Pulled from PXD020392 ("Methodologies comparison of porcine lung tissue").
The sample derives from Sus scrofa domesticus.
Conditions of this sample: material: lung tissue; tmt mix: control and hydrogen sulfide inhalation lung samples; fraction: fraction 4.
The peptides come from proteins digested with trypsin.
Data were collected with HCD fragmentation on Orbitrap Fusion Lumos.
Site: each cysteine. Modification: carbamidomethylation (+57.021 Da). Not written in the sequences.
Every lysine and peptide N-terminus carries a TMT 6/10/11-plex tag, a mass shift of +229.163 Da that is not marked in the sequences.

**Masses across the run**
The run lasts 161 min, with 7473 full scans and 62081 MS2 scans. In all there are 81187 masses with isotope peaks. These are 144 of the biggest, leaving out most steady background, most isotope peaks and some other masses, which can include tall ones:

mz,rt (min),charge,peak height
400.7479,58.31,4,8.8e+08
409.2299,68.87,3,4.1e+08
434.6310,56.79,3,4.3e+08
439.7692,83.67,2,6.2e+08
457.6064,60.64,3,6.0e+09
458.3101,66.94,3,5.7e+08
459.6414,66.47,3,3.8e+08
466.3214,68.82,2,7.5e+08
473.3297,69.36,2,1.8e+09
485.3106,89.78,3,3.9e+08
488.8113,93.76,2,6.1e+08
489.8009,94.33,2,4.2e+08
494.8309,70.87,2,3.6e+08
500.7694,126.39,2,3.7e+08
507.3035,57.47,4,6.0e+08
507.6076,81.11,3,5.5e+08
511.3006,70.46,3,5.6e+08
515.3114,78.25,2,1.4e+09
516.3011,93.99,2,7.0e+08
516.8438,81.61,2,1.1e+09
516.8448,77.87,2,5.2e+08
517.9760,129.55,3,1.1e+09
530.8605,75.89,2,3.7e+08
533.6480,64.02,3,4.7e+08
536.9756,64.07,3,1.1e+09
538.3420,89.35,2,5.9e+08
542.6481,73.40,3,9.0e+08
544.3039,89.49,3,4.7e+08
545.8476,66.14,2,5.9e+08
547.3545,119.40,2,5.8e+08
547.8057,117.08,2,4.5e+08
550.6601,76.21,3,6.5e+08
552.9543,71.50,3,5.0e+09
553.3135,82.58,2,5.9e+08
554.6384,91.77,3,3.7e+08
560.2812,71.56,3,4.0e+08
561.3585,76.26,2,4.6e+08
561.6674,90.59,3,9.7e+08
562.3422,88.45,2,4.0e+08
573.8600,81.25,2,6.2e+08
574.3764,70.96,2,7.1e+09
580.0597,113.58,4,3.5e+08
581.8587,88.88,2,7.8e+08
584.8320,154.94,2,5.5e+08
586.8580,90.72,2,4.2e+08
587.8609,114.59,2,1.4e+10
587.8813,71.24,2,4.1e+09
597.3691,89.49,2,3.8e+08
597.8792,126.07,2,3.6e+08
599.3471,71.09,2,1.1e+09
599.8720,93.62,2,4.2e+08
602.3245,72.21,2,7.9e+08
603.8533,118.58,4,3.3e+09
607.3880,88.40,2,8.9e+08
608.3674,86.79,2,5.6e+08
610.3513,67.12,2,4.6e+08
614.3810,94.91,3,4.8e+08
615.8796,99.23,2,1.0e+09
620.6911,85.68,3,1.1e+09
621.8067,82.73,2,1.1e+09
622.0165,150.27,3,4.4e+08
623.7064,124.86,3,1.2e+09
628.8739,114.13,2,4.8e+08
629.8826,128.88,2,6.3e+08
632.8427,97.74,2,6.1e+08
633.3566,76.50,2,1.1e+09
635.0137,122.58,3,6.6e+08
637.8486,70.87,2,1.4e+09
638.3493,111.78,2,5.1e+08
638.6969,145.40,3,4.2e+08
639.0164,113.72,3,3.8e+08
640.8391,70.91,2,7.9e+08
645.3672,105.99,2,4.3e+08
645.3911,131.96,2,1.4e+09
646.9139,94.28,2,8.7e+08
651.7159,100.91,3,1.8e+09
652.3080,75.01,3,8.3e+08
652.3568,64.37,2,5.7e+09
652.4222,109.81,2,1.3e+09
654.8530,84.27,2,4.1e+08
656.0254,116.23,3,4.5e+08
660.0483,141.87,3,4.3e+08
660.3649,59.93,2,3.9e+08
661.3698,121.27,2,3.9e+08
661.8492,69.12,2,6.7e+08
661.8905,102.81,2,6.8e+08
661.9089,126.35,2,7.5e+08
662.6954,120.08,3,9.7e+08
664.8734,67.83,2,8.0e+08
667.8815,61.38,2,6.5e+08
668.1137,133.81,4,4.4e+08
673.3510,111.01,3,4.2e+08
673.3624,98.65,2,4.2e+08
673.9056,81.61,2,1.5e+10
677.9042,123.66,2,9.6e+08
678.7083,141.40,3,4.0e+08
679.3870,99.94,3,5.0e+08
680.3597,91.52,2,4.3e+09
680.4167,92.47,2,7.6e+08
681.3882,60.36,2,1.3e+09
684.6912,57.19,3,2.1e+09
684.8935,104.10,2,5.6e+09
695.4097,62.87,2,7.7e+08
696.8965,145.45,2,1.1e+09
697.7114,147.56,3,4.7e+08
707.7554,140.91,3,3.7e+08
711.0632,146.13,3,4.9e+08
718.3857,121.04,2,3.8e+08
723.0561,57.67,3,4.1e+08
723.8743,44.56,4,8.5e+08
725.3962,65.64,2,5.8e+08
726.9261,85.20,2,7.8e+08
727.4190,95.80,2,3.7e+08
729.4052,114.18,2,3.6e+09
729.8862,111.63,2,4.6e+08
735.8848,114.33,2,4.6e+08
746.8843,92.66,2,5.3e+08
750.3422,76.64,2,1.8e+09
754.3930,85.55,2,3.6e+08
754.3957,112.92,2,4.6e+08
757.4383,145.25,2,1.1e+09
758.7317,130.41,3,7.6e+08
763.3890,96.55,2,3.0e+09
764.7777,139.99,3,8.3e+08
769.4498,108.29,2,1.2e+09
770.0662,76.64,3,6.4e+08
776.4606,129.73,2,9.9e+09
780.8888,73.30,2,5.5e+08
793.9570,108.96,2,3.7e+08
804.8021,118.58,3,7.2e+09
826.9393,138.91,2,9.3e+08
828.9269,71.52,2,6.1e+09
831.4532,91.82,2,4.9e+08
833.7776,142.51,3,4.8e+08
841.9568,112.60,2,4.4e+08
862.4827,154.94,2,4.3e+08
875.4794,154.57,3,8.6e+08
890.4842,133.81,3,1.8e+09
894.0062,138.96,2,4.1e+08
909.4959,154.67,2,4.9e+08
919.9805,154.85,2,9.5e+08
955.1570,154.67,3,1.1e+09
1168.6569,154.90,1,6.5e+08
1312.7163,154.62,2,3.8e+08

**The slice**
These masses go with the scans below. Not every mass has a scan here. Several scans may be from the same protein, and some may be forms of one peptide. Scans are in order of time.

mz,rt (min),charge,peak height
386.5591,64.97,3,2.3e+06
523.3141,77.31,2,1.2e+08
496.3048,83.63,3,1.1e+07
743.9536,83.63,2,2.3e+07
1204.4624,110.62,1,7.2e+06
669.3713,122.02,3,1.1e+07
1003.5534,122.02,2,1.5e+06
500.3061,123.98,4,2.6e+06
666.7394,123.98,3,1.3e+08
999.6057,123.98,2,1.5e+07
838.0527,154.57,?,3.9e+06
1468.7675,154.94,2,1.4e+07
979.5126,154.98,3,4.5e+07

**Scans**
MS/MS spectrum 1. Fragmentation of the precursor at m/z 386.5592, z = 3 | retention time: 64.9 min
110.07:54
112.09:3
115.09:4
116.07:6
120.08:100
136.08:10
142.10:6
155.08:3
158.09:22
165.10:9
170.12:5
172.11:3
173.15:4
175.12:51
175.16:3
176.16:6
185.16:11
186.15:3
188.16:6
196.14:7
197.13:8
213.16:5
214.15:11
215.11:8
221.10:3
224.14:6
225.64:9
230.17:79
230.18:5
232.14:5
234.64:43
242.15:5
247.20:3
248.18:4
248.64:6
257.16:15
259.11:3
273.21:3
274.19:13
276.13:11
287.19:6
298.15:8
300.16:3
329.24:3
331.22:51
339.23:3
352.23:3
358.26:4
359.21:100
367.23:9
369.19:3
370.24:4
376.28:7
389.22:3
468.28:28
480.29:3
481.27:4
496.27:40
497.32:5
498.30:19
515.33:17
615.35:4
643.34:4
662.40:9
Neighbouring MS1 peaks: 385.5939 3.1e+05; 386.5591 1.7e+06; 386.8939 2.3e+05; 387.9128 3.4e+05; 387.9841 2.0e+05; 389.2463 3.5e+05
Candidate: EHFQLVR
Posterior probability: 0.90
From: Collagen alpha-3(VI) chain (COL6A3, A0A8D0XST9)
Fragment assignments:
| m/z | ion |
|---|---|
| 175.12 | y1 |
| 274.19 | y2 |
| 515.33 | y4 |
| 662.40 | y5 |
| 359.21 | b1 |
| 496.27 | b2 |
| 248.64 | b2++ |
| 643.34 | b3 |
| 158.09 | y1-NH3 |
| 257.16 | y2-NH3 |
| 370.24 | y3-NH3 |
| 497.32 | y4-H2O |
| 498.30 | y4-NH3 |
| 331.22 | a1 |
| 468.28 | a2 |
| 615.35 | a3 |
| 185.16 | internal-LV-CO |
| 213.16 | internal-LV |
| 214.15 | internal-QL-CO |
| 242.15 | internal-QL |
| 276.13 | internal-FQ |
| 389.22 | internal-FQL |
| 110.07 | imm. H |
| 112.09 | imm. R-NH3 |
| 120.08 | imm. F |
| 230.17 | cleaved tag |

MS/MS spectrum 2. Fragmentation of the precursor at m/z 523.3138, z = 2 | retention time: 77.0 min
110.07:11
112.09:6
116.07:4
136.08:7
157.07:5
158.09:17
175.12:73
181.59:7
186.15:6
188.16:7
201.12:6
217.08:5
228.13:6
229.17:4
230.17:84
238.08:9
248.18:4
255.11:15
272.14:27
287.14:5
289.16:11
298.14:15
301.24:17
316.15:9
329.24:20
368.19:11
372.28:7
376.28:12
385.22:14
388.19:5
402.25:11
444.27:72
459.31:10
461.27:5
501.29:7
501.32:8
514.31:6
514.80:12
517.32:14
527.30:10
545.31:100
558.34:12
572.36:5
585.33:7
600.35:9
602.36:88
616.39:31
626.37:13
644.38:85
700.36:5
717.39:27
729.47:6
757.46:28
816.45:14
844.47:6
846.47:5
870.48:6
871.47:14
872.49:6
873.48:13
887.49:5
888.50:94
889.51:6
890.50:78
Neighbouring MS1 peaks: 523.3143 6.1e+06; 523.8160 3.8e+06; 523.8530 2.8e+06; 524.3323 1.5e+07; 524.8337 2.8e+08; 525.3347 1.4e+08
Candidate: VDTVLNR
Posterior probability: 0.99
From: a variant or close relative of Collagen alpha-3(VI) chain (COL6A3, A0A8D0XST9)
Fragment assignments:
| m/z | ion |
|---|---|
| 175.12 | y1 |
| 289.16 | y2 |
| 402.25 | y3 |
| 501.32 | y4 |
| 602.36 | y5 |
| 717.39 | y6 |
| 329.24 | b1 |
| 444.27 | b2 |
| 545.31 | b3 |
| 644.38 | b4 |
| 757.46 | b5 |
| 158.09 | y1-NH3 |
| 272.14 | y2-NH3 |
| 385.22 | y3-NH3 |
| 585.33 | y5-NH3 |
| 700.36 | y6-NH3 |
| 527.30 | b3-H2O |
| 626.37 | b4-H2O |
| 301.24 | a1 |
| 517.32 | a3 |
| 616.39 | a4 |
| 729.47 | a5 |
| 514.31 | p-H2O++ |
| 514.80 | p-NH3++ |
| 201.12 | internal-TV |
| 217.08 | internal-DT |
| 228.13 | internal-LN |
| 298.14 | internal-DTV-H2O |
| 316.15 | internal-DTV |
| 112.09 | imm. R-NH3 |
| 230.17 | cleaved tag |

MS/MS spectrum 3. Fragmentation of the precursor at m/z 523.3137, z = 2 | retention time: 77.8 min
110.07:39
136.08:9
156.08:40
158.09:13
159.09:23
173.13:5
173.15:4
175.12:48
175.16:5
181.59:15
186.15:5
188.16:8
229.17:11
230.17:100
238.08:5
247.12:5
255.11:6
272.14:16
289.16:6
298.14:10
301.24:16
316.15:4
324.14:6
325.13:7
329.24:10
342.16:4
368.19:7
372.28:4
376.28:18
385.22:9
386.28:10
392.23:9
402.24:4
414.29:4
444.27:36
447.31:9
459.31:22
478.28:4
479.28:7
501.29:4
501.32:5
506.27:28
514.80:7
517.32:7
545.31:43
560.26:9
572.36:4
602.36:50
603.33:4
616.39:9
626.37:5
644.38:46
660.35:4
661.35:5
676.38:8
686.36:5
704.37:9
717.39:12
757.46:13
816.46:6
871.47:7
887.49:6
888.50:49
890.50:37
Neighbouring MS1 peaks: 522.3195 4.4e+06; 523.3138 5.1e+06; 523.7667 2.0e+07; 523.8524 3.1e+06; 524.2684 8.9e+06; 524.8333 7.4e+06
Same precursor as scan 2. Recurring here: that scan's b4, b5, y1, y2, y3, y4, y5 and y6.
Candidate: VDTVLNR
Posterior probability: 0.99
From: a variant or close relative of Collagen alpha-3(VI) chain (COL6A3, A0A8D0XST9)
Fragment assignments:
| m/z | ion |
|---|---|
| 175.12 | y1 |
| 289.16 | y2 |
| 402.24 | y3 |
| 501.32 | y4 |
| 602.36 | y5 |
| 717.39 | y6 |
| 329.24 | b1 |
| 444.27 | b2 |
| 545.31 | b3 |
| 644.38 | b4 |
| 757.46 | b5 |
| 158.09 | y1-NH3 |
| 272.14 | y2-NH3 |
| 385.22 | y3-NH3 |
| 626.37 | b4-H2O |
| 301.24 | a1 |
| 517.32 | a3 |
| 616.39 | a4 |
| 514.80 | p-NH3++ |
| 298.14 | internal-DTV-H2O |
| 316.15 | internal-DTV |
| 230.17 | cleaved tag |

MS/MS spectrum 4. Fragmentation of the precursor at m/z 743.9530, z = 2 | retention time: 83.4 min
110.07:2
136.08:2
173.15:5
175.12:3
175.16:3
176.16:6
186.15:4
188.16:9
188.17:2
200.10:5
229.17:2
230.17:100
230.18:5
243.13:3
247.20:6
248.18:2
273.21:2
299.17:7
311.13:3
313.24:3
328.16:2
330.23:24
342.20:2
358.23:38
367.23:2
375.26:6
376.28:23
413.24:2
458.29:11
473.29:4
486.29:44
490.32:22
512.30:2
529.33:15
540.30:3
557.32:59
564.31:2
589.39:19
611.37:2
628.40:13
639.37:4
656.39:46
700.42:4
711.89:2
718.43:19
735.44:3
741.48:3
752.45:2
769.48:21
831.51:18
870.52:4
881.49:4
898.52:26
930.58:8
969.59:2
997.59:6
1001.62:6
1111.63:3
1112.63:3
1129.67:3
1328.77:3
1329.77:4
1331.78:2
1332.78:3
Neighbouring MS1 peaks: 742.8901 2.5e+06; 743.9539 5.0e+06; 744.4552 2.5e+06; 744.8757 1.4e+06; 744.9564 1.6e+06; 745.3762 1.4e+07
Candidate: QQIIDAVNK
Posterior probability: 0.95
From: a variant or close relative of Collagen alpha-3(VI) chain (COL6A3, A0A8D0XST9)
Fragment assignments:
| m/z | ion |
|---|---|
| 376.28 | y1 |
| 490.32 | y2 |
| 589.39 | y3 |
| 1001.62 | y7 |
| 1129.67 | y8 |
| 358.23 | b1 |
| 486.29 | b2 |
| 898.52 | b6 |
| 997.59 | b7 |
| 1111.63 | b8 |
| 473.29 | y2-NH3 |
| 870.52 | y6-H2O |
| 881.49 | b6-NH3 |
| 330.23 | a1 |
| 458.29 | a2 |
| 969.59 | a7 |
| 735.44 | p-NH3++ |
| 342.20 | internal-IID |
| 413.24 | internal-IIDA |
| 230.17 | cleaved tag |
| 1112.63 | b8 isotope |

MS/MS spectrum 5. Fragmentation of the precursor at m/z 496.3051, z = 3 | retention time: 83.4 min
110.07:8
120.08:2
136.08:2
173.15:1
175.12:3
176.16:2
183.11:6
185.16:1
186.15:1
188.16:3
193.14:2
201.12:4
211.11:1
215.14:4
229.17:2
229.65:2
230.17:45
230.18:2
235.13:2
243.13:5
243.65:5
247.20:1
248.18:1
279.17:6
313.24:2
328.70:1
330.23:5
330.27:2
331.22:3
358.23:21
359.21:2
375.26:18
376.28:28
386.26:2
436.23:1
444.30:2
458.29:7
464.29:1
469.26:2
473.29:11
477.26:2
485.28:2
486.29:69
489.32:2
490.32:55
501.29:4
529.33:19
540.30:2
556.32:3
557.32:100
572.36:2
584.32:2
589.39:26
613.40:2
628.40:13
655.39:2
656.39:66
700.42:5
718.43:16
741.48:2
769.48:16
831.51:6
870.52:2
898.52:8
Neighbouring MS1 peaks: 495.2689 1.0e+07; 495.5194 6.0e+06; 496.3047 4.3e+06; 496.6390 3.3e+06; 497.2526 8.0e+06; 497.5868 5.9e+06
Candidate: QQAVIEVNK
Posterior probability: 0.99
From: a variant or close relative of Collagen alpha-3(VI) chain (COL6A3, A0A8D0XST9)
Fragment assignments:
| m/z | ion |
|---|---|
| 376.28 | y1 |
| 490.32 | y2 |
| 589.39 | y3 |
| 718.43 | y4 |
| 831.51 | y5 |
| 358.23 | b1 |
| 486.29 | b2 |
| 557.32 | b3 |
| 656.39 | b4 |
| 769.48 | b5 |
| 898.52 | b6 |
| 473.29 | y2-NH3 |
| 572.36 | y3-NH3 |
| 700.42 | y4-H2O |
| 469.26 | b2-NH3 |
| 540.30 | b3-NH3 |
| 330.23 | a1 |
| 458.29 | a2 |
| 529.33 | a3 |
| 628.40 | a4 |
| 741.48 | a5 |
| 870.52 | a6 |
| 215.14 | internal-IE-CO |
| 243.13 | internal-IE |
| 230.17 | cleaved tag |

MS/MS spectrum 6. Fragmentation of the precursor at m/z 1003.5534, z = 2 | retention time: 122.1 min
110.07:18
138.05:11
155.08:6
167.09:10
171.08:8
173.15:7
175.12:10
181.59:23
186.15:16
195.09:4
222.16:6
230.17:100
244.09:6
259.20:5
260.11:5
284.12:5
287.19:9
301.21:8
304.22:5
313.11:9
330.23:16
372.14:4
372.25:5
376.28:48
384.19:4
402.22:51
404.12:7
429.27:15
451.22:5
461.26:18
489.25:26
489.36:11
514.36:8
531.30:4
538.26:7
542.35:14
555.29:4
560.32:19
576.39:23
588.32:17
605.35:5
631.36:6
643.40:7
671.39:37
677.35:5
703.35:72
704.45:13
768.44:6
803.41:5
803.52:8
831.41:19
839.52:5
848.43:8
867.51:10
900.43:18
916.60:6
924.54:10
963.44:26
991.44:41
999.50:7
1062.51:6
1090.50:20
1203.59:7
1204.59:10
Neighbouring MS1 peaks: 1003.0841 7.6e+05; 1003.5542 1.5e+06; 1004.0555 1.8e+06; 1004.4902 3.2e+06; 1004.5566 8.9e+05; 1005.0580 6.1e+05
Candidate: GDSVDQCVLVQSIK
Posterior probability: 0.99
From: a variant or close relative of Collagen alpha-3(VI) chain (COL6A3, A0A8D0XST9)
Fragment assignments:
| m/z | ion |
|---|---|
| 376.28 | y1 |
| 489.36 | y2 |
| 576.39 | y3 |
| 704.45 | y4 |
| 803.52 | y5 |
| 916.60 | y6 |
| 287.19 | b1 |
| 402.22 | b2 |
| 489.25 | b3 |
| 588.32 | b4 |
| 703.35 | b5 |
| 831.41 | b6 |
| 991.44 | b7 |
| 1090.50 | b8 |
| 1203.59 | b9 |
| 259.20 | a1 |
| 461.26 | a3 |
| 560.32 | a4 |
| 803.41 | a6 |
| 963.44 | a7 |
| 1062.51 | a8 |
| 244.09 | internal-DQ |
| 260.11 | internal-CV |
| 404.12 | internal-DQC |
| 230.17 | cleaved tag |
| 1204.59 | b9 isotope |
Probably co-isolated: AAGLEPVGHYEEVELTETSVNPGPER/3 at m/z 1003.84, with y1 175.12, b2 372.25, b3 429.27, b4 542.35, y5 555.29, b5 671.39, b6 768.44, b7 867.51, b8 924.54

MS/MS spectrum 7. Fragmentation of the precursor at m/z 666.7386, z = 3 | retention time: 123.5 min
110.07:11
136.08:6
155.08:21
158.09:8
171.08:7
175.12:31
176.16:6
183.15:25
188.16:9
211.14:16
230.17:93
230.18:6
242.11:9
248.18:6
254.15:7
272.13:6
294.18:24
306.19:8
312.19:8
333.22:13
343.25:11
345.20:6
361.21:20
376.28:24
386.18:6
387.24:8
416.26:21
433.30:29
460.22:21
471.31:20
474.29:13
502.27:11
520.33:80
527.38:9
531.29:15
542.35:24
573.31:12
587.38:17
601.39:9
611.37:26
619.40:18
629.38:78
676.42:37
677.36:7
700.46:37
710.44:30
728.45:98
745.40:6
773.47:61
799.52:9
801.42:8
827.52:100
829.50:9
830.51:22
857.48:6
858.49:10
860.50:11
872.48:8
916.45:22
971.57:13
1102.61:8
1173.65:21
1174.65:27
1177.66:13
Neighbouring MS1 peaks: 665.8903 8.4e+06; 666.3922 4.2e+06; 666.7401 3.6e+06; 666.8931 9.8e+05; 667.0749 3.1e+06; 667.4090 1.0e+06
Candidate: LQASVVPLTSPGVSGK
Posterior probability: 0.99
From: a variant or close relative of Collagen alpha-3(VI) chain (COL6A3, A0A8D0XST9)
Fragment assignments:
| m/z | ion |
|---|---|
| 376.28 | y1 |
| 433.30 | y2 |
| 520.33 | y3 |
| 619.40 | y4 |
| 676.42 | y5 |
| 773.47 | y6 |
| 387.24 | y6++ |
| 860.50 | y7 |
| 343.25 | b1 |
| 471.31 | b2 |
| 542.35 | b3 |
| 629.38 | b4 |
| 728.45 | b5 |
| 827.52 | b6 |
| 601.39 | y4-H2O |
| 611.37 | b4-H2O |
| 710.44 | b5-H2O |
| 700.46 | a5 |
| 799.52 | a6 |
| 155.08 | internal-PG |
| 183.15 | internal-PL-CO |
| 211.14 | internal-PL |
| 242.11 | internal-SPG |
| 254.15 | internal-PGV |
| 294.18 | internal-PLT-H2O |
| 312.19 | internal-PLT |
| 230.17 | cleaved tag |
Probably co-isolated: MILLEVNNR/2 at m/z 665.89, with y1 175.12, b2 474.29, y4 502.27, b3 587.38, b5 829.50, y7 857.48

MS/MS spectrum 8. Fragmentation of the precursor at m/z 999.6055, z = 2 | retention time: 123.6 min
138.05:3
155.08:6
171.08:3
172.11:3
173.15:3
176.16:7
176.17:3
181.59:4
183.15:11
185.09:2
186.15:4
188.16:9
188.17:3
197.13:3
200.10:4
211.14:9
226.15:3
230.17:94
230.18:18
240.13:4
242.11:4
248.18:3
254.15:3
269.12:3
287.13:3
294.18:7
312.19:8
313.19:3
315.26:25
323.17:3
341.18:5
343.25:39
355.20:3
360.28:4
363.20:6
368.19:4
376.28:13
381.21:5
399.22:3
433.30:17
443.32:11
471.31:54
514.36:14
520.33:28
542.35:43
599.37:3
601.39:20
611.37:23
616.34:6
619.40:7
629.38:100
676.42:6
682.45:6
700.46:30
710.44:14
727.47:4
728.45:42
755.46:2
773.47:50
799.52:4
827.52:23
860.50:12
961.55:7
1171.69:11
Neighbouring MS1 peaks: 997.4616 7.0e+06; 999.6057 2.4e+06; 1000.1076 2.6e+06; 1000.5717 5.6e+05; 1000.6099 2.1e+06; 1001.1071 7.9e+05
Same neutral mass as scan 7, in a different charge state and at about the same time. The peaks in common include that scan's b6, y1, y2, y3, y4, y5, y6 and y7.
Candidate: LQASVVPLTSPGVSGK
Posterior probability: 0.99
From: a variant or close relative of Collagen alpha-3(VI) chain (COL6A3, A0A8D0XST9)
Fragment assignments:
| m/z | ion |
|---|---|
| 376.28 | y1 |
| 433.30 | y2 |
| 520.33 | y3 |
| 619.40 | y4 |
| 676.42 | y5 |
| 773.47 | y6 |
| 860.50 | y7 |
| 961.55 | y8 |
| 1171.69 | y10 |
| 343.25 | b1 |
| 471.31 | b2 |
| 542.35 | b3 |
| 629.38 | b4 |
| 728.45 | b5 |
| 827.52 | b6 |
| 601.39 | y4-H2O |
| 755.46 | y6-H2O |
| 611.37 | b4-H2O |
| 710.44 | b5-H2O |
| 315.26 | a1 |
| 443.32 | a2 |
| 514.36 | a3 |
| 700.46 | a5 |
| 799.52 | a6 |
| 155.08 | internal-PG |
| 172.11 | internal-QA-CO |
| 183.15 | internal-PL-CO |
| 185.09 | internal-SP |
| 197.13 | internal-VP |
| 200.10 | internal-QA |
| 211.14 | internal-PL |
| 242.11 | internal-SPG |
| 254.15 | internal-PGV |
| 269.12 | internal-QAS-H2O |
| 287.13 | internal-QAS |
| 294.18 | internal-PLT-H2O |
| 312.19 | internal-PLT |
| 341.18 | internal-SPGV |
| 399.22 | internal-PLTS |
| 230.17 | cleaved tag |

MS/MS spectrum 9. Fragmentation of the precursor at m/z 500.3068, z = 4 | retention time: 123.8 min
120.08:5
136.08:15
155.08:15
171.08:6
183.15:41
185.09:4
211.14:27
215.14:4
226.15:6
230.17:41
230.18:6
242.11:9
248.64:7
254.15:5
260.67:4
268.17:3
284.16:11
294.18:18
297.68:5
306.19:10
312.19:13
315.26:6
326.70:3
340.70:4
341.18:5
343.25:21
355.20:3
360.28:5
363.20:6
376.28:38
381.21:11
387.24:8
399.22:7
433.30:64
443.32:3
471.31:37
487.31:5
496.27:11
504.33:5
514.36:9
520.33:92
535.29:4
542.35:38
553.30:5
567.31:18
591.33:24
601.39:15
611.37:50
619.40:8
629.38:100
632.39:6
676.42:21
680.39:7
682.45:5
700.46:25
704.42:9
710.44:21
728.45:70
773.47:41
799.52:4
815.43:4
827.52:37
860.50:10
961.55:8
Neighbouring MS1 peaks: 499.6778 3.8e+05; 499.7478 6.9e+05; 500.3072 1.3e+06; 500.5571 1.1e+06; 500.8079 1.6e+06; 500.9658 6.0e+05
Same neutral mass as scan 8, at another charge and at about the same time. Shared peaks include that scan's y1, y2, y3, y4, y5, y6, y7 and y8.
Candidate: LQASVVPLTSPGVSGK
Posterior probability: 0.99
From: a variant or close relative of Collagen alpha-3(VI) chain (COL6A3, A0A8D0XST9)
Fragment assignments:
| m/z | ion |
|---|---|
| 376.28 | y1 |
| 433.30 | y2 |
| 520.33 | y3 |
| 260.67 | y3++ |
| 619.40 | y4 |
| 676.42 | y5 |
| 773.47 | y6 |
| 387.24 | y6++ |
| 860.50 | y7 |
| 961.55 | y8 |
| 343.25 | b1 |
| 471.31 | b2 |
| 542.35 | b3 |
| 629.38 | b4 |
| 728.45 | b5 |
| 827.52 | b6 |
| 601.39 | y4-H2O |
| 611.37 | b4-H2O |
| 710.44 | b5-H2O |
| 315.26 | a1 |
| 443.32 | a2 |
| 514.36 | a3 |
| 700.46 | a5 |
| 799.52 | a6 |
| 155.08 | internal-PG |
| 183.15 | internal-PL-CO |
| 185.09 | internal-SP |
| 211.14 | internal-PL |
| 215.14 | internal-LT |
| 242.11 | internal-SPG |
| 254.15 | internal-PGV |
| 294.18 | internal-PLT-H2O |
| 312.19 | internal-PLT |
| 341.18 | internal-SPGV |
| 399.22 | internal-PLTS |
| 553.30 | internal-PLTSPG |
| 230.17 | cleaved tag |

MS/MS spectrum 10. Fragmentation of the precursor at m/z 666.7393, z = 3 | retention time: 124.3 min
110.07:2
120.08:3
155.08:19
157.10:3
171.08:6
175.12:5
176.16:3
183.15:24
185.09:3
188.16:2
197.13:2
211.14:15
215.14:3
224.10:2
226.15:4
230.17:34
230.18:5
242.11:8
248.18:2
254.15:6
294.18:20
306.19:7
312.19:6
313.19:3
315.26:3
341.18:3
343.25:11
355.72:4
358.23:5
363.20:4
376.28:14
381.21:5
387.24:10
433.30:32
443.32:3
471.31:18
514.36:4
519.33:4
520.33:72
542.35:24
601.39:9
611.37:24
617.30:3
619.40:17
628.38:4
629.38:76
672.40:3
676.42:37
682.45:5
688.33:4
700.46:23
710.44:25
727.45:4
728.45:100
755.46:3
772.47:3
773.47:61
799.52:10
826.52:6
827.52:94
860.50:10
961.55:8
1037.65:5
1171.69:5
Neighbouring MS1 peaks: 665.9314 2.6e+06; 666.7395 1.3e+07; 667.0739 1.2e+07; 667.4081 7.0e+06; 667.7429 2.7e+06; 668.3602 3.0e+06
The same neutral mass as scan 8, in a different charge state. The peaks in common include that scan's y2, y3, y4, y5, y6, y7, y8 and y10.
Candidate: LQASVVPLTSPGVSGK
Posterior probability: 0.99
From: a variant or close relative of Collagen alpha-3(VI) chain (COL6A3, A0A8D0XST9)
Fragment assignments:
| m/z | ion |
|---|---|
| 376.28 | y1 |
| 433.30 | y2 |
| 520.33 | y3 |
| 619.40 | y4 |
| 676.42 | y5 |
| 773.47 | y6 |
| 387.24 | y6++ |
| 860.50 | y7 |
| 961.55 | y8 |
| 1171.69 | y10 |
| 343.25 | b1 |
| 471.31 | b2 |
| 542.35 | b3 |
| 629.38 | b4 |
| 728.45 | b5 |
| 827.52 | b6 |
| 1037.65 | b8 |
| 601.39 | y4-H2O |
| 755.46 | y6-H2O |
| 611.37 | b4-H2O |
| 710.44 | b5-H2O |
| 315.26 | a1 |
| 443.32 | a2 |
| 514.36 | a3 |
| 700.46 | a5 |
| 799.52 | a6 |
| 155.08 | internal-PG |
| 157.10 | internal-GV |
| 183.15 | internal-PL-CO |
| 185.09 | internal-SP |
| 197.13 | internal-VP |
| 211.14 | internal-PL |
| 215.14 | internal-LT |
| 224.10 | internal-SPG-H2O |
| 242.11 | internal-SPG |
| 254.15 | internal-PGV |
| 294.18 | internal-PLT-H2O |
| 312.19 | internal-PLT |
| 341.18 | internal-SPGV |
| 230.17 | cleaved tag |

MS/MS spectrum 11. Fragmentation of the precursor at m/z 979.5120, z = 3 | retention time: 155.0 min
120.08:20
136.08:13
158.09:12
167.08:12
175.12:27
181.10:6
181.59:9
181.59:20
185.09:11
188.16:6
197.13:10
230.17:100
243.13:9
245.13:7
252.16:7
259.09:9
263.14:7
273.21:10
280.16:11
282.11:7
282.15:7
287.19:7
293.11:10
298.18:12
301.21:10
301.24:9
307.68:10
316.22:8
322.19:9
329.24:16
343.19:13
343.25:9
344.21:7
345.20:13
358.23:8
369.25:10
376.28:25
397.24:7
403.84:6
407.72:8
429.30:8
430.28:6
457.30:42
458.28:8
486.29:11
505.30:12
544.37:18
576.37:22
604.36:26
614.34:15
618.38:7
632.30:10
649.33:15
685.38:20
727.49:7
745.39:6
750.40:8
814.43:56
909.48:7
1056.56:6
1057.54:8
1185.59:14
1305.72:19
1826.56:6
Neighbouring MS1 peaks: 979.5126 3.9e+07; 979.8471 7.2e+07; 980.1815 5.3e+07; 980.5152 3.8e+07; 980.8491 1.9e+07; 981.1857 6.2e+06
Candidate: AANQAELEEIAFDPSLVFIPTEFR
Posterior probability: 0.99
From: a variant or close relative of Collagen alpha-3(VI) chain (COL6A3, A0A8D0XST9)
Fragment assignments:
| m/z | ion |
|---|---|
| 175.12 | y1 |
| 322.19 | y2 |
| 649.33 | y5 |
| 909.48 | y7 |
| 1305.72 | y11 |
| 301.21 | b1 |
| 486.29 | b3 |
| 614.34 | b4 |
| 685.38 | b5 |
| 814.43 | b6 |
| 1056.56 | b8 |
| 1185.59 | b9 |
| 158.09 | y1-NH3 |
| 632.30 | y5-NH3 |
| 745.39 | y6-NH3 |
| 273.21 | a1 |
| 280.16 | internal-PSL-H2O |
| 298.18 | internal-PSL |
| 397.24 | internal-PSLV |
| 120.08 | imm. F |
| 230.17 | cleaved tag |

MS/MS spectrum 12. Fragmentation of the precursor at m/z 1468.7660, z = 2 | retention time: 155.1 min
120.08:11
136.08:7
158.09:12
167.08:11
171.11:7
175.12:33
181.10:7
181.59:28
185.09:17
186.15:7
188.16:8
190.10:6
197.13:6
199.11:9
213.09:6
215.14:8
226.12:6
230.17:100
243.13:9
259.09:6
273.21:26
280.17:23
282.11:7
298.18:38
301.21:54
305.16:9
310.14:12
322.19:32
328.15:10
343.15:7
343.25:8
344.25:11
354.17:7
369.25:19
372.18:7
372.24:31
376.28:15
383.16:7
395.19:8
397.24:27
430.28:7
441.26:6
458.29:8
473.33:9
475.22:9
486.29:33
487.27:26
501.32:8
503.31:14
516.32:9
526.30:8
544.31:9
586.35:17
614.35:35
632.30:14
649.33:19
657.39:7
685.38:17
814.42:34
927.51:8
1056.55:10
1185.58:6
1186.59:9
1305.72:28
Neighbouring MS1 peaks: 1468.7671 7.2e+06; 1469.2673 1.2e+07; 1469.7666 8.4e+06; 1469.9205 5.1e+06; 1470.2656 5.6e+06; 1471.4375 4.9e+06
The same neutral mass as scan 11, in a different charge state and at about the same time. Recurring here: that scan's b5, b6, b8, b9, y1, y2, y5 and y11.
Candidate: AANQAELEEIAFDPSLVFIPTEFR
Posterior probability: 0.99
From: a variant or close relative of Collagen alpha-3(VI) chain (COL6A3, A0A8D0XST9)
Fragment assignments:
| m/z | ion |
|---|---|
| 175.12 | y1 |
| 322.19 | y2 |
| 649.33 | y5 |
| 1305.72 | y11 |
| 301.21 | b1 |
| 372.24 | b2 |
| 486.29 | b3 |
| 614.35 | b4 |
| 685.38 | b5 |
| 814.42 | b6 |
| 927.51 | b7 |
| 1056.55 | b8 |
| 1185.58 | b9 |
| 158.09 | y1-NH3 |
| 305.16 | y2-NH3 |
| 632.30 | y5-NH3 |
| 273.21 | a1 |
| 344.25 | a2 |
| 458.29 | a3 |
| 586.35 | a4 |
| 657.39 | a5 |
| 167.08 | internal-PS-H2O |
| 171.11 | internal-PT-CO |
| 181.10 | internal-PT-H2O |
| 185.09 | internal-PS |
| 199.11 | internal-PT |
| 213.09 | internal-DP |
| 215.14 | internal-EL-CO |
| 243.13 | internal-EL |
| 259.09 | internal-EE |
| 280.17 | internal-PSL-H2O |
| 298.18 | internal-PSL |
| 310.14 | internal-PTE-H2O |
| 328.15 | internal-PTE |
| 354.17 | internal-ELE-H2O |
| 372.18 | internal-ELE |
| 397.24 | internal-PSLV |
| 475.22 | internal-PTEF |
| 544.31 | internal-PSLVF |
| 120.08 | imm. F |
| 230.17 | cleaved tag |

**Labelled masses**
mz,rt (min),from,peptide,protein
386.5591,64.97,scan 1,EHFQLVR,COL6A3
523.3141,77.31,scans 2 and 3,VDTVLNR,a variant or close relative of COL6A3
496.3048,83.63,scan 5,QQAVIEVNK,a variant or close relative of COL6A3
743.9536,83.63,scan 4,QQIIDAVNK,a variant or close relative of COL6A3
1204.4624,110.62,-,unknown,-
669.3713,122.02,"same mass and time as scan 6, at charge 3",GDSVDQCVLVQSIK,a variant or close relative of COL6A3
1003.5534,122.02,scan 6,GDSVDQCVLVQSIK,a variant or close relative of COL6A3
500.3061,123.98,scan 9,LQASVVPLTSPGVSGK,a variant or close relative of COL6A3
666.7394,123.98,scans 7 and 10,LQASVVPLTSPGVSGK,a variant or close relative of COL6A3
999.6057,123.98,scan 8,LQASVVPLTSPGVSGK,a variant or close relative of COL6A3
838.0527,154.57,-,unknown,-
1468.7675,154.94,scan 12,AANQAELEEIAFDPSLVFIPTEFR,a variant or close relative of COL6A3
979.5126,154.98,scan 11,AANQAELEEIAFDPSLVFIPTEFR,a variant or close relative of COL6A3

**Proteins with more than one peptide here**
- Scans 1, 2, 3, 4, 5, 6, 7, 8, 9, 10, 11 and 12: 7 peptides of Collagen alpha-3(VI) chain (COL6A3, A0A8D0XST9) or of its close relatives.